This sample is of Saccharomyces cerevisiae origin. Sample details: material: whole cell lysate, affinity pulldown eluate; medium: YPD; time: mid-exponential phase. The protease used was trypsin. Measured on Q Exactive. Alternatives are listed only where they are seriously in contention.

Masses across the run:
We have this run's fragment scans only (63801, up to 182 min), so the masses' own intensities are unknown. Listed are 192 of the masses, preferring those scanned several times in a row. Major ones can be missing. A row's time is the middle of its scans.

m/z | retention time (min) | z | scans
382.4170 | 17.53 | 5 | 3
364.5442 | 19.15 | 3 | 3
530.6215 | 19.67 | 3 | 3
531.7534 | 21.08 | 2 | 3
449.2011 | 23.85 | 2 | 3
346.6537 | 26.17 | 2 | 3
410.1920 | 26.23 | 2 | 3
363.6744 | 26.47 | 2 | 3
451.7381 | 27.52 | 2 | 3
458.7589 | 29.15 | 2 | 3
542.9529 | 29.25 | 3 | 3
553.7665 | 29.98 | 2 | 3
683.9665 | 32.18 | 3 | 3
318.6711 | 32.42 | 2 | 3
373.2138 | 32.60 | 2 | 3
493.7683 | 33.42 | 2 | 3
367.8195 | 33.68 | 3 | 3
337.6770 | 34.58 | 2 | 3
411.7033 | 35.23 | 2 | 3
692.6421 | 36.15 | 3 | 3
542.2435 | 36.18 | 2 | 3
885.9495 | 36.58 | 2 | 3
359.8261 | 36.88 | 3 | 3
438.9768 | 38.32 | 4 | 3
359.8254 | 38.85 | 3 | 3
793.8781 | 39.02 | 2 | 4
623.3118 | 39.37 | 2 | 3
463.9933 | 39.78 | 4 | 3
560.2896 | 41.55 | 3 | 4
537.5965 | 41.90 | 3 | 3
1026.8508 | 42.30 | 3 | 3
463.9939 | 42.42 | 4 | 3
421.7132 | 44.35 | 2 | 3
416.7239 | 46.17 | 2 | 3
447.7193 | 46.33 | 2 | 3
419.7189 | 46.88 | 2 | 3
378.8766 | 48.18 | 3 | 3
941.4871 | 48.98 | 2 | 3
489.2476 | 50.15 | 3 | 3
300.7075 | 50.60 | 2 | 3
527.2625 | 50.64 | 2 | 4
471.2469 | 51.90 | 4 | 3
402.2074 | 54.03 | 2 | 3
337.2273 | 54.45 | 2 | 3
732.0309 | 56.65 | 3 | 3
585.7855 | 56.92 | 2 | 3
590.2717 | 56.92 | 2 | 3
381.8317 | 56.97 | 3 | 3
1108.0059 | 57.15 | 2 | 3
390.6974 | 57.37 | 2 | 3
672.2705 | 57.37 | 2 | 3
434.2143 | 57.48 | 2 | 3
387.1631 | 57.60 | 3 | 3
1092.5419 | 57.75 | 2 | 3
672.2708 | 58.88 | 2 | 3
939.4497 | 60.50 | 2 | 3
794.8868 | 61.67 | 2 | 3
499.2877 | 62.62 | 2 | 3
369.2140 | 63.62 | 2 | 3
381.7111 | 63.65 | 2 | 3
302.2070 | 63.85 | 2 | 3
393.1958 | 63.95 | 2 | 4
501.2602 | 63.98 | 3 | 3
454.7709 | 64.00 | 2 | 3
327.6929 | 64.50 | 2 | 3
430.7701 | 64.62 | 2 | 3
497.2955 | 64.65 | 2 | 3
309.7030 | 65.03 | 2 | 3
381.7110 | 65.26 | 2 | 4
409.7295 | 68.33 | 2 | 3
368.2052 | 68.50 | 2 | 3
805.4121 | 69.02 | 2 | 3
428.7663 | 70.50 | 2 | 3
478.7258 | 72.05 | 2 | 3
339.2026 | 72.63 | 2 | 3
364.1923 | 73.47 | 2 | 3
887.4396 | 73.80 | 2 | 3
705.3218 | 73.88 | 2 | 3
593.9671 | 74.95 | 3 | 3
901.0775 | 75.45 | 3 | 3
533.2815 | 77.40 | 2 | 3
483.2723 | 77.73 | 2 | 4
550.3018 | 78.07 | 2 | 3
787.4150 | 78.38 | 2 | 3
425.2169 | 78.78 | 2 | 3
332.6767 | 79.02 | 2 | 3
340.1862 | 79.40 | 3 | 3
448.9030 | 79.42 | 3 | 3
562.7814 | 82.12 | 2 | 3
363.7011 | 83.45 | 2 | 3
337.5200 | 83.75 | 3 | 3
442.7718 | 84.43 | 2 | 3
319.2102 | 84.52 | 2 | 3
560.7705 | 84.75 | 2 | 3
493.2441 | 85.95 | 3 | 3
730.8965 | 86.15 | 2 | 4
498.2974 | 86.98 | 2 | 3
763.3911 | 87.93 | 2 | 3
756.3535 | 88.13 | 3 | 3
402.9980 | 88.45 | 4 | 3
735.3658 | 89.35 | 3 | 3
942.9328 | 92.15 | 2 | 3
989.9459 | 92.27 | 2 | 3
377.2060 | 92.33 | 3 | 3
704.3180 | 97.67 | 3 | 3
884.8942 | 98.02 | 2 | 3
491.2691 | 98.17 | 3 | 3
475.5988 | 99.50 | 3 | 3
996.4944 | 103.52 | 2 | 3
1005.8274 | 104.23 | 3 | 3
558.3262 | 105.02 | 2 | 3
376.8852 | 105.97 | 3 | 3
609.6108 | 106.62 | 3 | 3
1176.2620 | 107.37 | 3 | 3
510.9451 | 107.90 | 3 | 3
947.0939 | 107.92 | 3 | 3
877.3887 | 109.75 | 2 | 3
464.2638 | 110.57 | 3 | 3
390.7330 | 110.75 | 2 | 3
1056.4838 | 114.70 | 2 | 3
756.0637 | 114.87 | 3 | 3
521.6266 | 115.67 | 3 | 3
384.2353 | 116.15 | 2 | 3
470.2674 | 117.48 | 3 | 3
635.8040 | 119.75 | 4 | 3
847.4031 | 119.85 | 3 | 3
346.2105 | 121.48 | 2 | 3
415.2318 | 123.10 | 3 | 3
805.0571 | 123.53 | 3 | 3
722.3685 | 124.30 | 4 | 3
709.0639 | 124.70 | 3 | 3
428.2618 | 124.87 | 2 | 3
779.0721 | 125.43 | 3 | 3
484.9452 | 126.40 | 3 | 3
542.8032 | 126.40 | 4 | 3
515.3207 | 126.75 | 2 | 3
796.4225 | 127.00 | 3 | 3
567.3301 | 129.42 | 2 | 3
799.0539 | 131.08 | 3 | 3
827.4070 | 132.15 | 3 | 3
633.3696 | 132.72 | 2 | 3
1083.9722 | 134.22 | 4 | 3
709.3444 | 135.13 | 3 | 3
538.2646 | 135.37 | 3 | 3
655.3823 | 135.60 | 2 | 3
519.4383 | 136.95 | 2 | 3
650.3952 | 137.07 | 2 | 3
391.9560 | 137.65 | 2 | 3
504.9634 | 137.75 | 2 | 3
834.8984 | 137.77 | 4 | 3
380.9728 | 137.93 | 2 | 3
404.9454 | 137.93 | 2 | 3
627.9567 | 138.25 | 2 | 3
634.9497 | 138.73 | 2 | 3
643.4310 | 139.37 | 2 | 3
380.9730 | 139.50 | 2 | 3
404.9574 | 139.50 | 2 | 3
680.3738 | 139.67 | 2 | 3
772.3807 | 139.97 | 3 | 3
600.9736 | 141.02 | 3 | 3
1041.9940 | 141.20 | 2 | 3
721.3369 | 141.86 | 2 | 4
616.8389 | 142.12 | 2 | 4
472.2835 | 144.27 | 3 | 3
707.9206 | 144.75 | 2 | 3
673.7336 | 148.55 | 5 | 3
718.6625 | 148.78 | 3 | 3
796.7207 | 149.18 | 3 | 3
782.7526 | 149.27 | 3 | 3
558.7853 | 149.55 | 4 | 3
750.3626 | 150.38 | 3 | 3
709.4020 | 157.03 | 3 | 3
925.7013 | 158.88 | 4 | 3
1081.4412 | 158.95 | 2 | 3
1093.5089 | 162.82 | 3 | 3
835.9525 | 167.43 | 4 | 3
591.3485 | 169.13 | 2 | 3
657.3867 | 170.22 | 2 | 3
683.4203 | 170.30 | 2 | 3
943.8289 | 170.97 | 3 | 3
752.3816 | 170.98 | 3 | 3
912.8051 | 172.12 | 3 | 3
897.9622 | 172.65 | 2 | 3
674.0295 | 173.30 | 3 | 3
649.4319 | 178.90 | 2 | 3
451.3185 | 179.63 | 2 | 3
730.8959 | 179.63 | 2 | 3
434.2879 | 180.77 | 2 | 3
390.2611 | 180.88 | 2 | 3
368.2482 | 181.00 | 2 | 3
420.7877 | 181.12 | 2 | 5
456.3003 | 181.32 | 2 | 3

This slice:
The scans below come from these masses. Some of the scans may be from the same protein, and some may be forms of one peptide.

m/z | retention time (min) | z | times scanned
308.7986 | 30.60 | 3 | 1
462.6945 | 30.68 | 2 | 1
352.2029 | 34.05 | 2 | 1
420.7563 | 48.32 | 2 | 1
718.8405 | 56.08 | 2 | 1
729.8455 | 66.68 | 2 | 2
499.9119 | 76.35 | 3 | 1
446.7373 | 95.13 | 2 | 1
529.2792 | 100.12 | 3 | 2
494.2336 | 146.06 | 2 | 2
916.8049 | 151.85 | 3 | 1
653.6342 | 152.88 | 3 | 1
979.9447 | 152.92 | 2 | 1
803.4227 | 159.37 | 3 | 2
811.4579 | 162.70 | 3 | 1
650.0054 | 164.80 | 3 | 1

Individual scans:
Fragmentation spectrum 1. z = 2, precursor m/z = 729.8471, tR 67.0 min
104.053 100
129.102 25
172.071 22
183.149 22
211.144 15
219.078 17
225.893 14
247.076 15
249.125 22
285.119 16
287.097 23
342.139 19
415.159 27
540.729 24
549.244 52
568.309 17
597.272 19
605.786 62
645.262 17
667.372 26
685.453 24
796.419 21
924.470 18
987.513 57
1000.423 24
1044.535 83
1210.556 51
Likeliest peptide: LPNKDVEQGNDMV
Confidence: 99%
Fragment annotation:
104.053 100 M immonium
129.102 25 ?
172.071 22 internal GN
183.149 22 a2
211.144 15 b2
219.078 17 ?
225.893 14 ?
247.076 15 ?
249.125 22 y2
285.119 16 ?
287.097 23 internal GND
342.139 19 ?
415.159 27 ?
540.729 24 ?
549.244 52 ?
568.309 17 b5
597.272 19 b11-NH3²⁺
605.786 62 b11²⁺
645.262 17 y6-H2O
667.372 26 b6
685.453 24 ?
796.419 21 b7
924.470 18 b8
987.513 57 ?
1000.423 24 ?
1044.535 83 ?
1210.556 51 b11

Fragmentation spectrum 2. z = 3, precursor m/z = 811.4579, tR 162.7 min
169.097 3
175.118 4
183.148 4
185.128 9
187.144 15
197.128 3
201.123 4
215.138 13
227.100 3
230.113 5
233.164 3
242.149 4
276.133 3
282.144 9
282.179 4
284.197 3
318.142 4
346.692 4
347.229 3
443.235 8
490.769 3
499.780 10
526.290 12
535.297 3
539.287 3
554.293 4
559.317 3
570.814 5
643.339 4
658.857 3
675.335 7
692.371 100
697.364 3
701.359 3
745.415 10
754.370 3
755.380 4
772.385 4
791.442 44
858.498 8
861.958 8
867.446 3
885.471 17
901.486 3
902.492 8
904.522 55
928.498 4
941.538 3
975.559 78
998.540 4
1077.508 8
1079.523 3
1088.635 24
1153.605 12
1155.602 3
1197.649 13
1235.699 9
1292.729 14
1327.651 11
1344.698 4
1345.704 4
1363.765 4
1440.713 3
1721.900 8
Likeliest peptide: EIKDASAGLLAAGFIAIVPGYISR
Confidence: 99%
Fragment annotation:
169.097 3 ?
175.118 4 y1
183.148 4 ?
185.128 9 internal LA
187.144 15 ?
197.128 3 internal VP
201.123 4 internal IS
215.138 13 a2
227.100 3 ?
230.113 5 internal ASA
233.164 3 ?
242.149 4 internal AGL
276.133 3 internal AGF
282.144 9 ?
282.179 4 ?
284.197 3 internal GLL
318.142 4 internal PGY
346.692 4 y6²⁺
347.229 3 ?
443.235 8 b9²⁺
490.769 3 b10-H2O²⁺
499.780 10 b10²⁺
526.290 12 b11-H2O²⁺
535.297 3 b11²⁺
539.287 3 b5-H2O
554.293 4 ?
559.317 3 ?
570.814 5 b12²⁺
643.339 4 ?
658.857 3 ?
675.335 7 y6-NH3
692.371 100 y6
697.364 3 b7-H2O
701.359 3 ?
745.415 10 ?
754.370 3 b8-H2O
755.380 4 ?
772.385 4 b8
791.442 44 y7
858.498 8 ?
861.958 8 ?
867.446 3 b9-H2O
885.471 17 b9
901.486 3 ?
902.492 8 ?
904.522 55 y8
928.498 4 ?
941.538 3 ?
975.559 78 y9
998.540 4 b10
1077.508 8 ?
1079.523 3 ?
1088.635 24 y10
1153.605 12 ?
1155.602 3 ?
1197.649 13 b13
1235.699 9 y11
1292.729 14 y12
1327.651 11 ?
1344.698 4 b14
1345.704 4 b14+i
1363.765 4 y13
1440.713 3 ?
1721.900 8 ?

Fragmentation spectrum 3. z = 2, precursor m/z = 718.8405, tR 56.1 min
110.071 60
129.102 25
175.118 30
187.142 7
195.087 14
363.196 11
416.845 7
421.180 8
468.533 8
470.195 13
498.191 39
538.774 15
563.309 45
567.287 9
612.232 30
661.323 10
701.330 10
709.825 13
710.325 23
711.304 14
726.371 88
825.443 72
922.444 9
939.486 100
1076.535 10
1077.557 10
Likeliest peptide: DSTGHNVYSITSR
Confidence: 99%
Fragment annotation:
110.071 60 H immonium
129.102 25 ?
175.118 30 y1
187.142 7 ?
195.087 14 internal GH
363.196 11 y3
416.845 7 ?
421.180 8 ?
468.533 8 ?
470.195 13 a5
498.191 39 b5
538.774 15 y9²⁺
563.309 45 y5
567.287 9 y10²⁺
612.232 30 b6
661.323 10 y12²⁺
701.330 10 ?
709.825 13 precursor-H2O²⁺
710.325 23 precursor-NH3²⁺
711.304 14 b7
726.371 88 y6
825.443 72 y7
922.444 9 y8-NH3
939.486 100 y8
1076.535 10 y9
1077.557 10 ?

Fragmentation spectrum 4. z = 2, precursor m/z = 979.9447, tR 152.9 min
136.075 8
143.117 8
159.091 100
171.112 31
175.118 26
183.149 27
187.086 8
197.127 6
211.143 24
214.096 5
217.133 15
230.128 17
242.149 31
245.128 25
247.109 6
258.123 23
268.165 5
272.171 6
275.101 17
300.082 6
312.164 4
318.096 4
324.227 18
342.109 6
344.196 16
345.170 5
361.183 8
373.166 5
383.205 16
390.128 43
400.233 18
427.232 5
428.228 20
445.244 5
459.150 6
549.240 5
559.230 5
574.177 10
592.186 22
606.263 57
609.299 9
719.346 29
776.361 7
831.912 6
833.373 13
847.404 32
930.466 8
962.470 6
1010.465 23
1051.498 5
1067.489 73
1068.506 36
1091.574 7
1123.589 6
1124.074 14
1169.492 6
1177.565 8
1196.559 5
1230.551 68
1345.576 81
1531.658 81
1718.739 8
Likeliest peptide: VAAWWDYGYQIGGMADR
Confidence: 99%
Fragment annotation:
136.075 8 Y immonium
143.117 8 a2
159.091 100 W immonium
171.112 31 b2
175.118 26 y1
183.149 27 ?
187.086 8 ?
197.127 6 ?
211.143 24 ?
214.096 5 ?
217.133 15 ?
230.128 17 internal AW-CO
242.149 31 b3
245.128 25 ?
247.109 6 ?
258.123 23 internal AW
268.165 5 ?
272.171 6 ?
275.101 17 ?
300.082 6 ?
312.164 4 ?
318.096 4 ?
324.227 18 ?
342.109 6 ?
344.196 16 ?
345.170 5 internal WW-CO
361.183 8 y3
373.166 5 internal WW
383.205 16 ?
390.128 43 ?
400.233 18 a4
427.232 5 ?
428.228 20 b4
445.244 5 ?
459.150 6 ?
549.240 5 y5
559.230 5 internal AWWD
574.177 10 ?
592.186 22 ?
606.263 57 y6
609.299 9 ?
719.346 29 y7
776.361 7 ?
831.912 6 ?
833.373 13 ?
847.404 32 y8
930.466 8 ?
962.470 6 ?
1010.465 23 y9
1051.498 5 ?
1067.489 73 y10
1068.506 36 ?
1091.574 7 ?
1123.589 6 ?
1124.074 14 ?
1169.492 6 ?
1177.565 8 ?
1196.559 5 ?
1230.551 68 y11
1345.576 81 y12
1531.658 81 y13
1718.739 8 ?

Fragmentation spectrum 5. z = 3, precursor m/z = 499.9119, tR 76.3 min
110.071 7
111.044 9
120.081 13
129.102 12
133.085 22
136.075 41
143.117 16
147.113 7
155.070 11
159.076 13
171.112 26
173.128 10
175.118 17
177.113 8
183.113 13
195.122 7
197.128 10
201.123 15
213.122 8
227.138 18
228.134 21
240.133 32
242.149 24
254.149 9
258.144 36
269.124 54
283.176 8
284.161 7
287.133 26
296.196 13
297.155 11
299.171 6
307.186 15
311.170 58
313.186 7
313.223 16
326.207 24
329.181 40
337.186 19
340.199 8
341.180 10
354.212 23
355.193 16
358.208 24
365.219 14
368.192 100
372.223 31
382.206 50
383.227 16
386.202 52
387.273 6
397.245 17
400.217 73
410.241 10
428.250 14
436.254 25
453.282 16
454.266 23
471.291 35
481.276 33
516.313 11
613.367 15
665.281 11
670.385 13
Likeliest peptide: KDYEEYGPEIVR
Confidence: 90%
Fragment annotation:
110.071 7 ?
111.044 9 ?
120.081 13 ?
129.102 12 ?
133.085 22 ?
136.075 41 Y immonium
143.117 16 ?
147.113 7 ?
155.070 11 ?
159.076 13 ?
171.112 26 ?
173.128 10 ?
175.118 17 y1
177.113 8 ?
183.113 13 ?
195.122 7 ?
197.128 10 ?
201.123 15 ?
213.122 8 ?
227.138 18 ?
228.134 21 ?
240.133 32 ?
242.149 24 ?
254.149 9 ?
258.144 36 ?
269.124 54 ?
283.176 8 ?
284.161 7 ?
287.133 26 ?
296.196 13 ?
297.155 11 ?
299.171 6 ?
307.186 15 y5²⁺
311.170 58 ?
313.186 7 ?
313.223 16 ?
326.207 24 ?
329.181 40 ?
337.186 19 ?
340.199 8 ?
341.180 10 ?
354.212 23 ?
355.193 16 ?
358.208 24 ?
365.219 14 ?
368.192 100 ?
372.223 31 ?
382.206 50 ?
383.227 16 ?
386.202 52 ?
387.273 6 y3
397.245 17 ?
400.217 73 ?
410.241 10 ?
428.250 14 ?
436.254 25 ?
453.282 16 ?
454.266 23 ?
471.291 35 ?
481.276 33 ?
516.313 11 y4
613.367 15 y5
665.281 11 b5
670.385 13 y6

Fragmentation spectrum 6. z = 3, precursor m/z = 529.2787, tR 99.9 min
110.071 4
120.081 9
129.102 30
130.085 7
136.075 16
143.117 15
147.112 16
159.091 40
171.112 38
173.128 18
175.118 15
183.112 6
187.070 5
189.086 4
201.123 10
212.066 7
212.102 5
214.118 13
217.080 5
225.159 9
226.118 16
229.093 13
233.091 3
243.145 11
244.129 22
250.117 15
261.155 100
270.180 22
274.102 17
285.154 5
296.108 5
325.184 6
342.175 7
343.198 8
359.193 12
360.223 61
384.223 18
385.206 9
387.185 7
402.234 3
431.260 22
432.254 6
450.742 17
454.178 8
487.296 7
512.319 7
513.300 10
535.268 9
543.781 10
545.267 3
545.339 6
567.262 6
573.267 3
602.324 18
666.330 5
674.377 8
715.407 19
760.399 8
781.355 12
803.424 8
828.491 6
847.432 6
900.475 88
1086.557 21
Likeliest peptide: ISEGIWPEEIKER
Confidence: 99%
Fragment annotation:
110.071 4 ?
120.081 9 ?
129.102 30 ?
130.085 7 ?
136.075 16 ?
143.117 15 ?
147.112 16 ?
159.091 40 W immonium
171.112 38 ?
173.128 18 a2
175.118 15 y1
183.112 6 b2-H2O
187.070 5 ?
189.086 4 ?
201.123 10 b2
212.066 7 ?
212.102 5 ?
214.118 13 ?
217.080 5 ?
225.159 9 ?
226.118 16 ?
229.093 13 ?
233.091 3 ?
243.145 11 ?
244.129 22 ?
250.117 15 ?
261.155 100 ?
270.180 22 ?
274.102 17 internal SEG
285.154 5 ?
296.108 5 ?
325.184 6 ?
342.175 7 ?
343.198 8 ?
359.193 12 a4
360.223 61 ?
384.223 18 ?
385.206 9 ?
387.185 7 b4
402.234 3 ?
431.260 22 ?
432.254 6 y3
450.742 17 y7²⁺
454.178 8 ?
487.296 7 ?
512.319 7 ?
513.300 10 ?
535.268 9 y8-NH3²⁺
543.781 10 y8²⁺
545.267 3 ?
545.339 6 y4
567.262 6 ?
573.267 3 ?
602.324 18 ?
666.330 5 ?
674.377 8 y5
715.407 19 ?
760.399 8 ?
781.355 12 ?
803.424 8 y6
828.491 6 ?
847.432 6 ?
900.475 88 y7
1086.557 21 y8

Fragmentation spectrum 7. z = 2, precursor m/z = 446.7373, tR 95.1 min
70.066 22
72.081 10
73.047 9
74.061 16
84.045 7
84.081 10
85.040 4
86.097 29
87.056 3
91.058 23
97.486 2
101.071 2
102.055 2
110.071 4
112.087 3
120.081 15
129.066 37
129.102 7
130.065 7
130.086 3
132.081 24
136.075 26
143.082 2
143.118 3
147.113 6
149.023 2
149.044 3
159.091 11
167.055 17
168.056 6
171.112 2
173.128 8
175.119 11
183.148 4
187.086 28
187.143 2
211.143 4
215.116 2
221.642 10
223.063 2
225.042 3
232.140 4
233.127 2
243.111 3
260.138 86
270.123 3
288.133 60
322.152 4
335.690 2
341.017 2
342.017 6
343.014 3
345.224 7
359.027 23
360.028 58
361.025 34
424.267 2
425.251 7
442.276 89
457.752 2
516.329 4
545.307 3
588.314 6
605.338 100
Likeliest peptide: TWYPLGR
Confidence: 99%
Fragment annotation:
70.066 22 P immonium
72.081 10 ?
73.047 9 ?
74.061 16 a1
84.045 7 ?
84.081 10 ?
85.040 4 ?
86.097 29 L/I immonium
87.056 3 ?
91.058 23 ?
97.486 2 ?
101.071 2 ?
102.055 2 ?
110.071 4 ?
112.087 3 R-NH3 immonium
120.081 15 ?
129.066 37 ?
129.102 7 ?
130.065 7 ?
130.086 3 ?
132.081 24 ?
136.075 26 Y immonium
143.082 2 ?
143.118 3 internal LG-CO
147.113 6 ?
149.023 2 ?
149.044 3 ?
159.091 11 W immonium
167.055 17 ?
168.056 6 ?
171.112 2 internal LG
173.128 8 ?
175.119 11 y1
183.148 4 internal PL-CO
187.086 28 ?
187.143 2 ?
211.143 4 internal PL
215.116 2 y2-NH3
221.642 10 y4²⁺
223.063 2 ?
225.042 3 ?
232.140 4 y2
233.127 2 ?
243.111 3 ?
260.138 86 a2
270.123 3 b2-H2O
288.133 60 b2
322.152 4 ?
335.690 2 ?
341.017 2 ?
342.017 6 ?
343.014 3 ?
345.224 7 y3
359.027 23 ?
360.028 58 ?
361.025 34 ?
424.267 2 y4-H2O
425.251 7 y4-NH3
442.276 89 y4
457.752 2 ?
516.329 4 ?
545.307 3 ?
588.314 6 y5-NH3
605.338 100 y5

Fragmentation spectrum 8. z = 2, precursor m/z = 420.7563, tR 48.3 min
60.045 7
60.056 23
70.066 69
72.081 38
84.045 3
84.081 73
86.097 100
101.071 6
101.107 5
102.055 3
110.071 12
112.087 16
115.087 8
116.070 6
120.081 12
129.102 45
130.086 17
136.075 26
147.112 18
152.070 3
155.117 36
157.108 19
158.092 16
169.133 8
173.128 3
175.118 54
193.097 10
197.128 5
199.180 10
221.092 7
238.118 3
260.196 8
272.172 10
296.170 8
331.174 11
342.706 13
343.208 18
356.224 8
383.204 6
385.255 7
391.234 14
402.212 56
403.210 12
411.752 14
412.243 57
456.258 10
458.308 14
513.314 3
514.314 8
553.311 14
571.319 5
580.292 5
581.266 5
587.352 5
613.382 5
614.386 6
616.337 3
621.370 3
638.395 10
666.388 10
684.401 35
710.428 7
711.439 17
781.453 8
Likeliest peptide: RPELGLR
Confidence: 99%
Fragment annotation:
60.045 7 ?
60.056 23 ?
70.066 69 P immonium
72.081 38 ?
84.045 3 E-H2O immonium
84.081 73 ?
86.097 100 L/I immonium
101.071 6 ?
101.107 5 ?
102.055 3 E immonium
110.071 12 ?
112.087 16 R-NH3 immonium
115.087 8 ?
116.070 6 ?
120.081 12 ?
129.102 45 ?
130.086 17 ?
136.075 26 ?
147.112 18 ?
152.070 3 ?
155.117 36 ?
157.108 19 y1-H2O
158.092 16 y1-NH3
169.133 8 ?
173.128 3 ?
175.118 54 y1
193.097 10 ?
197.128 5 ?
199.180 10 ?
221.092 7 ?
238.118 3 ?
260.196 8 ?
272.172 10 ?
296.170 8 ?
331.174 11 ?
342.706 13 y6²⁺
343.208 18 ?
356.224 8 ?
383.204 6 b3
385.255 7 ?
391.234 14 ?
402.212 56 ?
403.210 12 ?
411.752 14 precursor-H2O²⁺
412.243 57 precursor-NH3²⁺
456.258 10 ?
458.308 14 y4
513.314 3 ?
514.314 8 ?
553.311 14 b5
571.319 5 ?
580.292 5 ?
581.266 5 ?
587.352 5 y5
613.382 5 ?
614.386 6 ?
616.337 3 ?
621.370 3 ?
638.395 10 a6
666.388 10 b6
684.401 35 y6
710.428 7 ?
711.439 17 ?
781.453 8 ?

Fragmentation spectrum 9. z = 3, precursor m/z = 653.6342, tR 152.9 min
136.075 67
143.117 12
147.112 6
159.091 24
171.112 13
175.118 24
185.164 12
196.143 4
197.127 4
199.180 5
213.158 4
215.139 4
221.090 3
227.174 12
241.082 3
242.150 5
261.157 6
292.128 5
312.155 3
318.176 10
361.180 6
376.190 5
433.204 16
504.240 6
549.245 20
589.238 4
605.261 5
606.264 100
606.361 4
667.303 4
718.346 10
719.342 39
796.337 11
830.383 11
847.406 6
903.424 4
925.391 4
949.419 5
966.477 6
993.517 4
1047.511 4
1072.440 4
Same neutral mass as scan 4, in a different charge state and at about the same time. Shared peaks include that scan's b2, b3, y1, y3, y5, y6, y7 and y8.
Likeliest peptide: VAAWWDYGYQIGGMADR
Confidence: 99%
Fragment annotation:
136.075 67 Y immonium
143.117 12 a2
147.112 6 ?
159.091 24 W immonium
171.112 13 b2
175.118 24 y1
185.164 12 ?
196.143 4 ?
197.127 4 ?
199.180 5 ?
213.158 4 ?
215.139 4 ?
221.090 3 internal YG
227.174 12 ?
241.082 3 ?
242.150 5 b3
261.157 6 ?
292.128 5 internal YQ
312.155 3 ?
318.176 10 ?
361.180 6 y3
376.190 5 ?
433.204 16 ?
504.240 6 ?
549.245 20 y5
589.238 4 y6-NH3
605.261 5 ?
606.264 100 y6
606.361 4 ?
667.303 4 ?
718.346 10 ?
719.342 39 y7
796.337 11 ?
830.383 11 y8-NH3
847.406 6 y8
903.424 4 ?
925.391 4 ?
949.419 5 b8
966.477 6 ?
993.517 4 ?
1047.511 4 ?
1072.440 4 ?

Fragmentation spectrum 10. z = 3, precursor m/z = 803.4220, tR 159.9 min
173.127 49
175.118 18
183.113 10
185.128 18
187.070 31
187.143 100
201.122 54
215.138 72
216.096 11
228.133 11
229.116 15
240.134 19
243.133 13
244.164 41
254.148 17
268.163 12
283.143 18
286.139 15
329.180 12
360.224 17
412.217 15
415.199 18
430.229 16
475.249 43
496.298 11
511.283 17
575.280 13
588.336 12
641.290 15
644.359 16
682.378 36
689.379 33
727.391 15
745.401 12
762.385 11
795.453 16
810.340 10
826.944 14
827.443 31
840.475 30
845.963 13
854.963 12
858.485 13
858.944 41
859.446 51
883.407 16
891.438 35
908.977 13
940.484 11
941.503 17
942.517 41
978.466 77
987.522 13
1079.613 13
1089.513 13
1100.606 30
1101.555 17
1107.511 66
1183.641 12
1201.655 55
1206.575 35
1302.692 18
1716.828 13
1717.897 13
Likeliest peptide: VTGGTLYPGLM[+15.9949]TTSAFIWHALR
Confidence: 99%
Fragment annotation:
173.127 49 a2
175.118 18 y1
183.113 10 b2-H2O
185.128 18 ?
187.070 31 ?
187.143 100 ?
201.122 54 b2
215.138 72 ?
216.096 11 internal TGG
228.133 11 ?
229.116 15 ?
240.134 19 b3-H2O
243.133 13 ?
244.164 41 ?
254.148 17 ?
268.163 12 internal PGL
283.143 18 ?
286.139 15 ?
329.180 12 internal GGTL
360.224 17 ?
412.217 15 ?
415.199 18 internal PGLM[+15.9949]
430.229 16 ?
475.249 43 ?
496.298 11 y4
511.283 17 b6-H2O
575.280 13 ?
588.336 12 ?
641.290 15 ?
644.359 16 ?
682.378 36 y5
689.379 33 ?
727.391 15 ?
745.401 12 ?
762.385 11 ?
795.453 16 y6
810.340 10 ?
826.944 14 y15-CH4SO²⁺
827.443 31 ?
840.475 30 ?
845.963 13 ?
854.963 12 ?
858.485 13 ?
858.944 41 y15²⁺
859.446 51 y15²⁺+i
883.407 16 ?
891.438 35 ?
908.977 13 ?
940.484 11 y16²⁺
941.503 17 b10-H2O
942.517 41 y7
978.466 77 ?
987.522 13 ?
1079.613 13 ?
1089.513 13 ?
1100.606 30 y9
1101.555 17 ?
1107.511 66 ?
1183.641 12 y10-H2O
1201.655 55 y10
1206.575 35 ?
1302.692 18 y11
1716.828 13 ?
1717.897 13 ?

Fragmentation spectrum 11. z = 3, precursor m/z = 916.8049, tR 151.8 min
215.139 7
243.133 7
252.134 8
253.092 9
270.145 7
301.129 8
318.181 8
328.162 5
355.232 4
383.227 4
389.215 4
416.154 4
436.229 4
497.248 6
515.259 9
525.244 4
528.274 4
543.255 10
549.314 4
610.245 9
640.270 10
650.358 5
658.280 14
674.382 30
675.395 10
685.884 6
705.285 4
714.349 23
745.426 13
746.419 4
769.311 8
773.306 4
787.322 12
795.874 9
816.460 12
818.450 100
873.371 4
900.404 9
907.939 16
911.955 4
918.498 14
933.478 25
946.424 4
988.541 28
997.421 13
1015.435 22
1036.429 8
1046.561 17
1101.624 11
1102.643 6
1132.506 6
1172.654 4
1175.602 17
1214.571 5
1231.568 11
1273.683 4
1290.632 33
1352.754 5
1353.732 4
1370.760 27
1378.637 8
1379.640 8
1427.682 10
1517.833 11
Likeliest peptide: LGFAGNDSPSWVFPTAIATAAPSNTKK
Confidence: 90%
Fragment annotation:
215.139 7 ?
243.133 7 ?
252.134 8 internal PTA-H2O
253.092 9 ?
270.145 7 internal PTA
301.129 8 ?
318.181 8 b3
328.162 5 ?
355.232 4 ?
383.227 4 internal PTAI
389.215 4 b4
416.154 4 ?
436.229 4 ?
497.248 6 ?
515.259 9 ?
525.244 4 ?
528.274 4 internal PSNTK
543.255 10 b6-NH3
549.314 4 ?
610.245 9 ?
640.270 10 ?
650.358 5 ?
658.280 14 b7-NH3
674.382 30 y6
675.395 10 ?
685.884 6 y14²⁺
705.285 4 ?
714.349 23 ?
745.426 13 y7
746.419 4 ?
769.311 8 ?
773.306 4 ?
787.322 12 ?
795.874 9 ?
816.460 12 y8
818.450 100 ?
873.371 4 ?
900.404 9 ?
907.939 16 ?
911.955 4 ?
918.498 14 ?
933.478 25 ?
946.424 4 b10
988.541 28 y10
997.421 13 ?
1015.435 22 ?
1036.429 8 ?
1046.561 17 ?
1101.624 11 y11
1102.643 6 ?
1132.506 6 b11
1172.654 4 y12
1175.602 17 ?
1214.571 5 ?
1231.568 11 b12
1273.683 4 ?
1290.632 33 ?
1352.754 5 y14-H2O
1353.732 4 y14-NH3
1370.760 27 y14
1378.637 8 b13
1379.640 8 b13+i
1427.682 10 ?
1517.833 11 y15

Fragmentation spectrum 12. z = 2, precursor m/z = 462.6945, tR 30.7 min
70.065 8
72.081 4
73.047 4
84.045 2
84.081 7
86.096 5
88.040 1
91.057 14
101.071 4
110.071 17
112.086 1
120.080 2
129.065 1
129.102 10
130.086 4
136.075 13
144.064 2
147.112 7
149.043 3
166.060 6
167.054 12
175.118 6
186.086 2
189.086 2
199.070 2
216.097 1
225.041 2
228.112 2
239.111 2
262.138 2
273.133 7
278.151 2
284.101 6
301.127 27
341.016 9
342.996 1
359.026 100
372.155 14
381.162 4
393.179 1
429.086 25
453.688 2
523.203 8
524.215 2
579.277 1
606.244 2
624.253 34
Likeliest peptide: YHTAC[+45.9877]QR
Confidence: 95%
Fragment annotation:
70.065 8 ?
72.081 4 ?
73.047 4 ?
84.045 2 Q-NH3 immonium
84.081 7 ?
86.096 5 ?
88.040 1 ?
91.057 14 ?
101.071 4 Q immonium
110.071 17 H immonium
112.086 1 R-NH3 immonium
120.080 2 ?
129.065 1 ?
129.102 10 ?
130.086 4 ?
136.075 13 Y immonium
144.064 2 ?
147.112 7 ?
149.043 3 ?
166.060 6 ?
167.054 12 ?
175.118 6 y1
186.086 2 ?
189.086 2 ?
199.070 2 ?
216.097 1 ?
225.041 2 ?
228.112 2 ?
239.111 2 ?
262.138 2 ?
273.133 7 a2
278.151 2 ?
284.101 6 ?
301.127 27 b2
341.016 9 ?
342.996 1 ?
359.026 100 ?
372.155 14 y6-H2O²⁺
381.162 4 y6²⁺
393.179 1 ?
429.086 25 ?
453.688 2 precursor-H2O²⁺
523.203 8 y4
524.215 2 ?
579.277 1 ?
606.244 2 y5-H2O
624.253 34 y5

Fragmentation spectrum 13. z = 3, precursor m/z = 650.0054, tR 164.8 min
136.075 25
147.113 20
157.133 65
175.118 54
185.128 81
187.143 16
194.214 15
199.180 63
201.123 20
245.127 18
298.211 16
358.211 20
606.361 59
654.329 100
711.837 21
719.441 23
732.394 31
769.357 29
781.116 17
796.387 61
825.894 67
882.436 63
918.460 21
Likeliest peptide: LALIDDFREAYYW[+3.9949]LR
Confidence: 35%
Fragment annotation:
136.075 25 Y immonium
147.113 20 ?
157.133 65 a2
175.118 54 y1
185.128 81 b2
187.143 16 ?
194.214 15 ?
199.180 63 ?
201.123 20 ?
245.127 18 ?
298.211 16 b3
358.211 20 ?
606.361 59 ?
654.329 100 b11²⁺
711.837 21 y10²⁺
719.441 23 ?
732.394 31 ?
769.357 29 y11²⁺
781.116 17 ?
796.387 61 ?
825.894 67 y12²⁺
882.436 63 y13²⁺
918.460 21 ?

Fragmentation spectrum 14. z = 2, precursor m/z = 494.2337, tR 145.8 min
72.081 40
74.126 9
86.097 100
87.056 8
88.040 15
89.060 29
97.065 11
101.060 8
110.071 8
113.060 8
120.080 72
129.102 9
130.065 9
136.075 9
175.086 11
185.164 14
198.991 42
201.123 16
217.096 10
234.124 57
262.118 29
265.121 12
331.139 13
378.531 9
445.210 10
Likeliest peptide: NFSLFNM[+15.9949]V
Confidence: 90%
Fragment annotation:
72.081 40 V immonium
74.126 9 ?
86.097 100 L/I immonium
87.056 8 a1
88.040 15 ?
89.060 29 ?
97.065 11 ?
101.060 8 ?
110.071 8 ?
113.060 8 ?
120.080 72 F immonium
129.102 9 ?
130.065 9 ?
136.075 9 ?
175.086 11 ?
185.164 14 ?
198.991 42 ?
201.123 16 y2-CH4SO
217.096 10 ?
234.124 57 a2
262.118 29 b2
265.121 12 y2
331.139 13 b3-H2O
378.531 9 ?
445.210 10 b4-NH3

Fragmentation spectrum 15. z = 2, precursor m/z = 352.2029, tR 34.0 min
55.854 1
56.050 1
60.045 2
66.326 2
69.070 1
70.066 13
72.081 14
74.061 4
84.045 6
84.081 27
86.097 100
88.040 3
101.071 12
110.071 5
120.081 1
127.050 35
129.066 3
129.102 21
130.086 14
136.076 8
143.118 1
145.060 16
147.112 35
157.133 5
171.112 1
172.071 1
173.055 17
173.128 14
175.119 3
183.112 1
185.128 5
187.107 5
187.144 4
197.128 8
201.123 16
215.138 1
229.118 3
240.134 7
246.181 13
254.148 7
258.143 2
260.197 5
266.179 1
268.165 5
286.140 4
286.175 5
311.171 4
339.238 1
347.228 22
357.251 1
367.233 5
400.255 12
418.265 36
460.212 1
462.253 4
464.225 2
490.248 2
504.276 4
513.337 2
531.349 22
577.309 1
Likeliest peptide: GDLATVK
Confidence: 99%
Fragment annotation:
55.854 1 ?
56.050 1 ?
60.045 2 ?
66.326 2 ?
69.070 1 ?
70.066 13 ?
72.081 14 V immonium
74.061 4 T immonium
84.045 6 ?
84.081 27 K-NH3 immonium
86.097 100 L/I immonium
88.040 3 D immonium
101.071 12 ?
110.071 5 ?
120.081 1 ?
127.050 35 ?
129.066 3 ?
129.102 21 y1-H2O
130.086 14 y1-NH3
136.076 8 ?
143.118 1 ?
145.060 16 a2
147.112 35 y1
157.133 5 internal LA-CO
171.112 1 ?
172.071 1 ?
173.055 17 b2
173.128 14 ?
175.119 3 ?
183.112 1 ?
185.128 5 internal LA
187.107 5 ?
187.144 4 ?
197.128 8 ?
201.123 16 y4-NH3²⁺
215.138 1 ?
229.118 3 internal DL
240.134 7 ?
246.181 13 y2
254.148 7 ?
258.143 2 a3
260.197 5 ?
266.179 1 y5²⁺
268.165 5 internal LAT-H2O
286.140 4 b3
286.175 5 internal LAT
311.171 4 ?
339.238 1 ?
347.228 22 y3
357.251 1 ?
367.233 5 ?
400.255 12 y4-H2O
418.265 36 y4
460.212 1 ?
462.253 4 ?
464.225 2 ?
490.248 2 ?
504.276 4 ?
513.337 2 y5-H2O
531.349 22 y5
577.309 1 ?

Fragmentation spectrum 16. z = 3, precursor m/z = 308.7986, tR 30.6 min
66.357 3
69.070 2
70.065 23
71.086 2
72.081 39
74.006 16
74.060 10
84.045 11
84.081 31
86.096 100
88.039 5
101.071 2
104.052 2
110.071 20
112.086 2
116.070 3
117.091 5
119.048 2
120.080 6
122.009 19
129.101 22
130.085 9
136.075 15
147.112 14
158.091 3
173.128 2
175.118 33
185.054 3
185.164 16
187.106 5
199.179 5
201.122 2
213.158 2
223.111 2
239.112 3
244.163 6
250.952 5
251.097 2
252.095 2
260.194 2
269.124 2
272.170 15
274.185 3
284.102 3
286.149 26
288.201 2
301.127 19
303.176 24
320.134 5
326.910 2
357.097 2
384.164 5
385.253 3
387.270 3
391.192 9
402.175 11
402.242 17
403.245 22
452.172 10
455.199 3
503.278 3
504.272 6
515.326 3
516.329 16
Likeliest peptide: YHTAC[+45.9877]QR
Confidence: 95%
Fragment annotation:
66.357 3 ?
69.070 2 ?
70.065 23 ?
71.086 2 ?
72.081 39 ?
74.006 16 ?
74.060 10 T immonium
84.045 11 Q-NH3 immonium
84.081 31 ?
86.096 100 ?
88.039 5 ?
101.071 2 Q immonium
104.052 2 ?
110.071 20 H immonium
112.086 2 R-NH3 immonium
116.070 3 ?
117.091 5 ?
119.048 2 ?
120.080 6 ?
122.009 19 ?
129.101 22 ?
130.085 9 ?
136.075 15 Y immonium
147.112 14 ?
158.091 3 y1-NH3
173.128 2 ?
175.118 33 y1
185.054 3 ?
185.164 16 ?
187.106 5 ?
199.179 5 ?
201.122 2 ?
213.158 2 ?
223.111 2 ?
239.112 3 ?
244.163 6 ?
250.952 5 ?
251.097 2 ?
252.095 2 ?
260.194 2 ?
269.124 2 ?
272.170 15 ?
274.185 3 ?
284.102 3 ?
286.149 26 y2-NH3
288.201 2 ?
301.127 19 b2
303.176 24 y2
320.134 5 ?
326.910 2 ?
357.097 2 ?
384.164 5 b3-H2O
385.253 3 ?
387.270 3 ?
391.192 9 ?
402.175 11 b3
402.242 17 ?
403.245 22 ?
452.172 10 y3
455.199 3 b4-H2O
503.278 3 ?
504.272 6 ?
515.326 3 ?
516.329 16 ?

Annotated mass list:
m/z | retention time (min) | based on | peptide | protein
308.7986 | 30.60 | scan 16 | YHTAC[+45.9877]QR | AKR1
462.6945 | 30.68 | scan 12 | YHTAC[+45.9877]QR | AKR1
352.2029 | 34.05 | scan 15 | GDLATVK | AKR1
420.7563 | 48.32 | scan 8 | RPELGLR | STT3
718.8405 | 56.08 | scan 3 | DSTGHNVYSITSR | AKR1
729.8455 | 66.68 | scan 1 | LPNKDVEQGNDMV | AKR1
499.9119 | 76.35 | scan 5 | KDYEEYGPEIVR | ARP3
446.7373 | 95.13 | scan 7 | TWYPLGR | STT3
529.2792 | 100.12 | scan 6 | ISEGIWPEEIKER | STT3
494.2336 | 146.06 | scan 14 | NFSLFNM[+15.9949]V | ARP3
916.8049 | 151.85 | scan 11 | LGFAGNDSPSWVFPTAIATAAPSNTKK | ARP3
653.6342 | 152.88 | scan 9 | VAAWWDYGYQIGGMADR | STT3
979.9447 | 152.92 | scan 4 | VAAWWDYGYQIGGMADR | STT3
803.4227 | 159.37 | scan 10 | VTGGTLYPGLM[+15.9949]TTSAFIWHALR | STT3
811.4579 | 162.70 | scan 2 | EIKDASAGLLAAGFIAIVPGYISR | STT3
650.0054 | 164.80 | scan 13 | LALIDDFREAYYW[+3.9949]LR (only a guess) | STT3, if the peptide is right

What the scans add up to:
- Scans 1, 3, 12, 15 and 16: 4 peptides of Palmitoyltransferase AKR1 (AKR1, P39010). These scans cover residues 77-90, 688-700 and 752-764 of its 764 residues.
- Scans 2, 4, 6, 7, 8, 9 and 10: 6 peptides of Dolichyl-diphosphooligosaccharide--protein glycosyltransferase subunit STT3 (STT3, P39007). These scans cover residues 74-102, 136-159, 513-529, 593-605 and 711-717 of its 718 residues. Scan 13 may belong here too.
- Scans 5, 11 and 14: 3 peptides of Actin-related protein 3 (ARP3, P47117). These scans cover residues 20-46 and 430-449 of its 449 residues.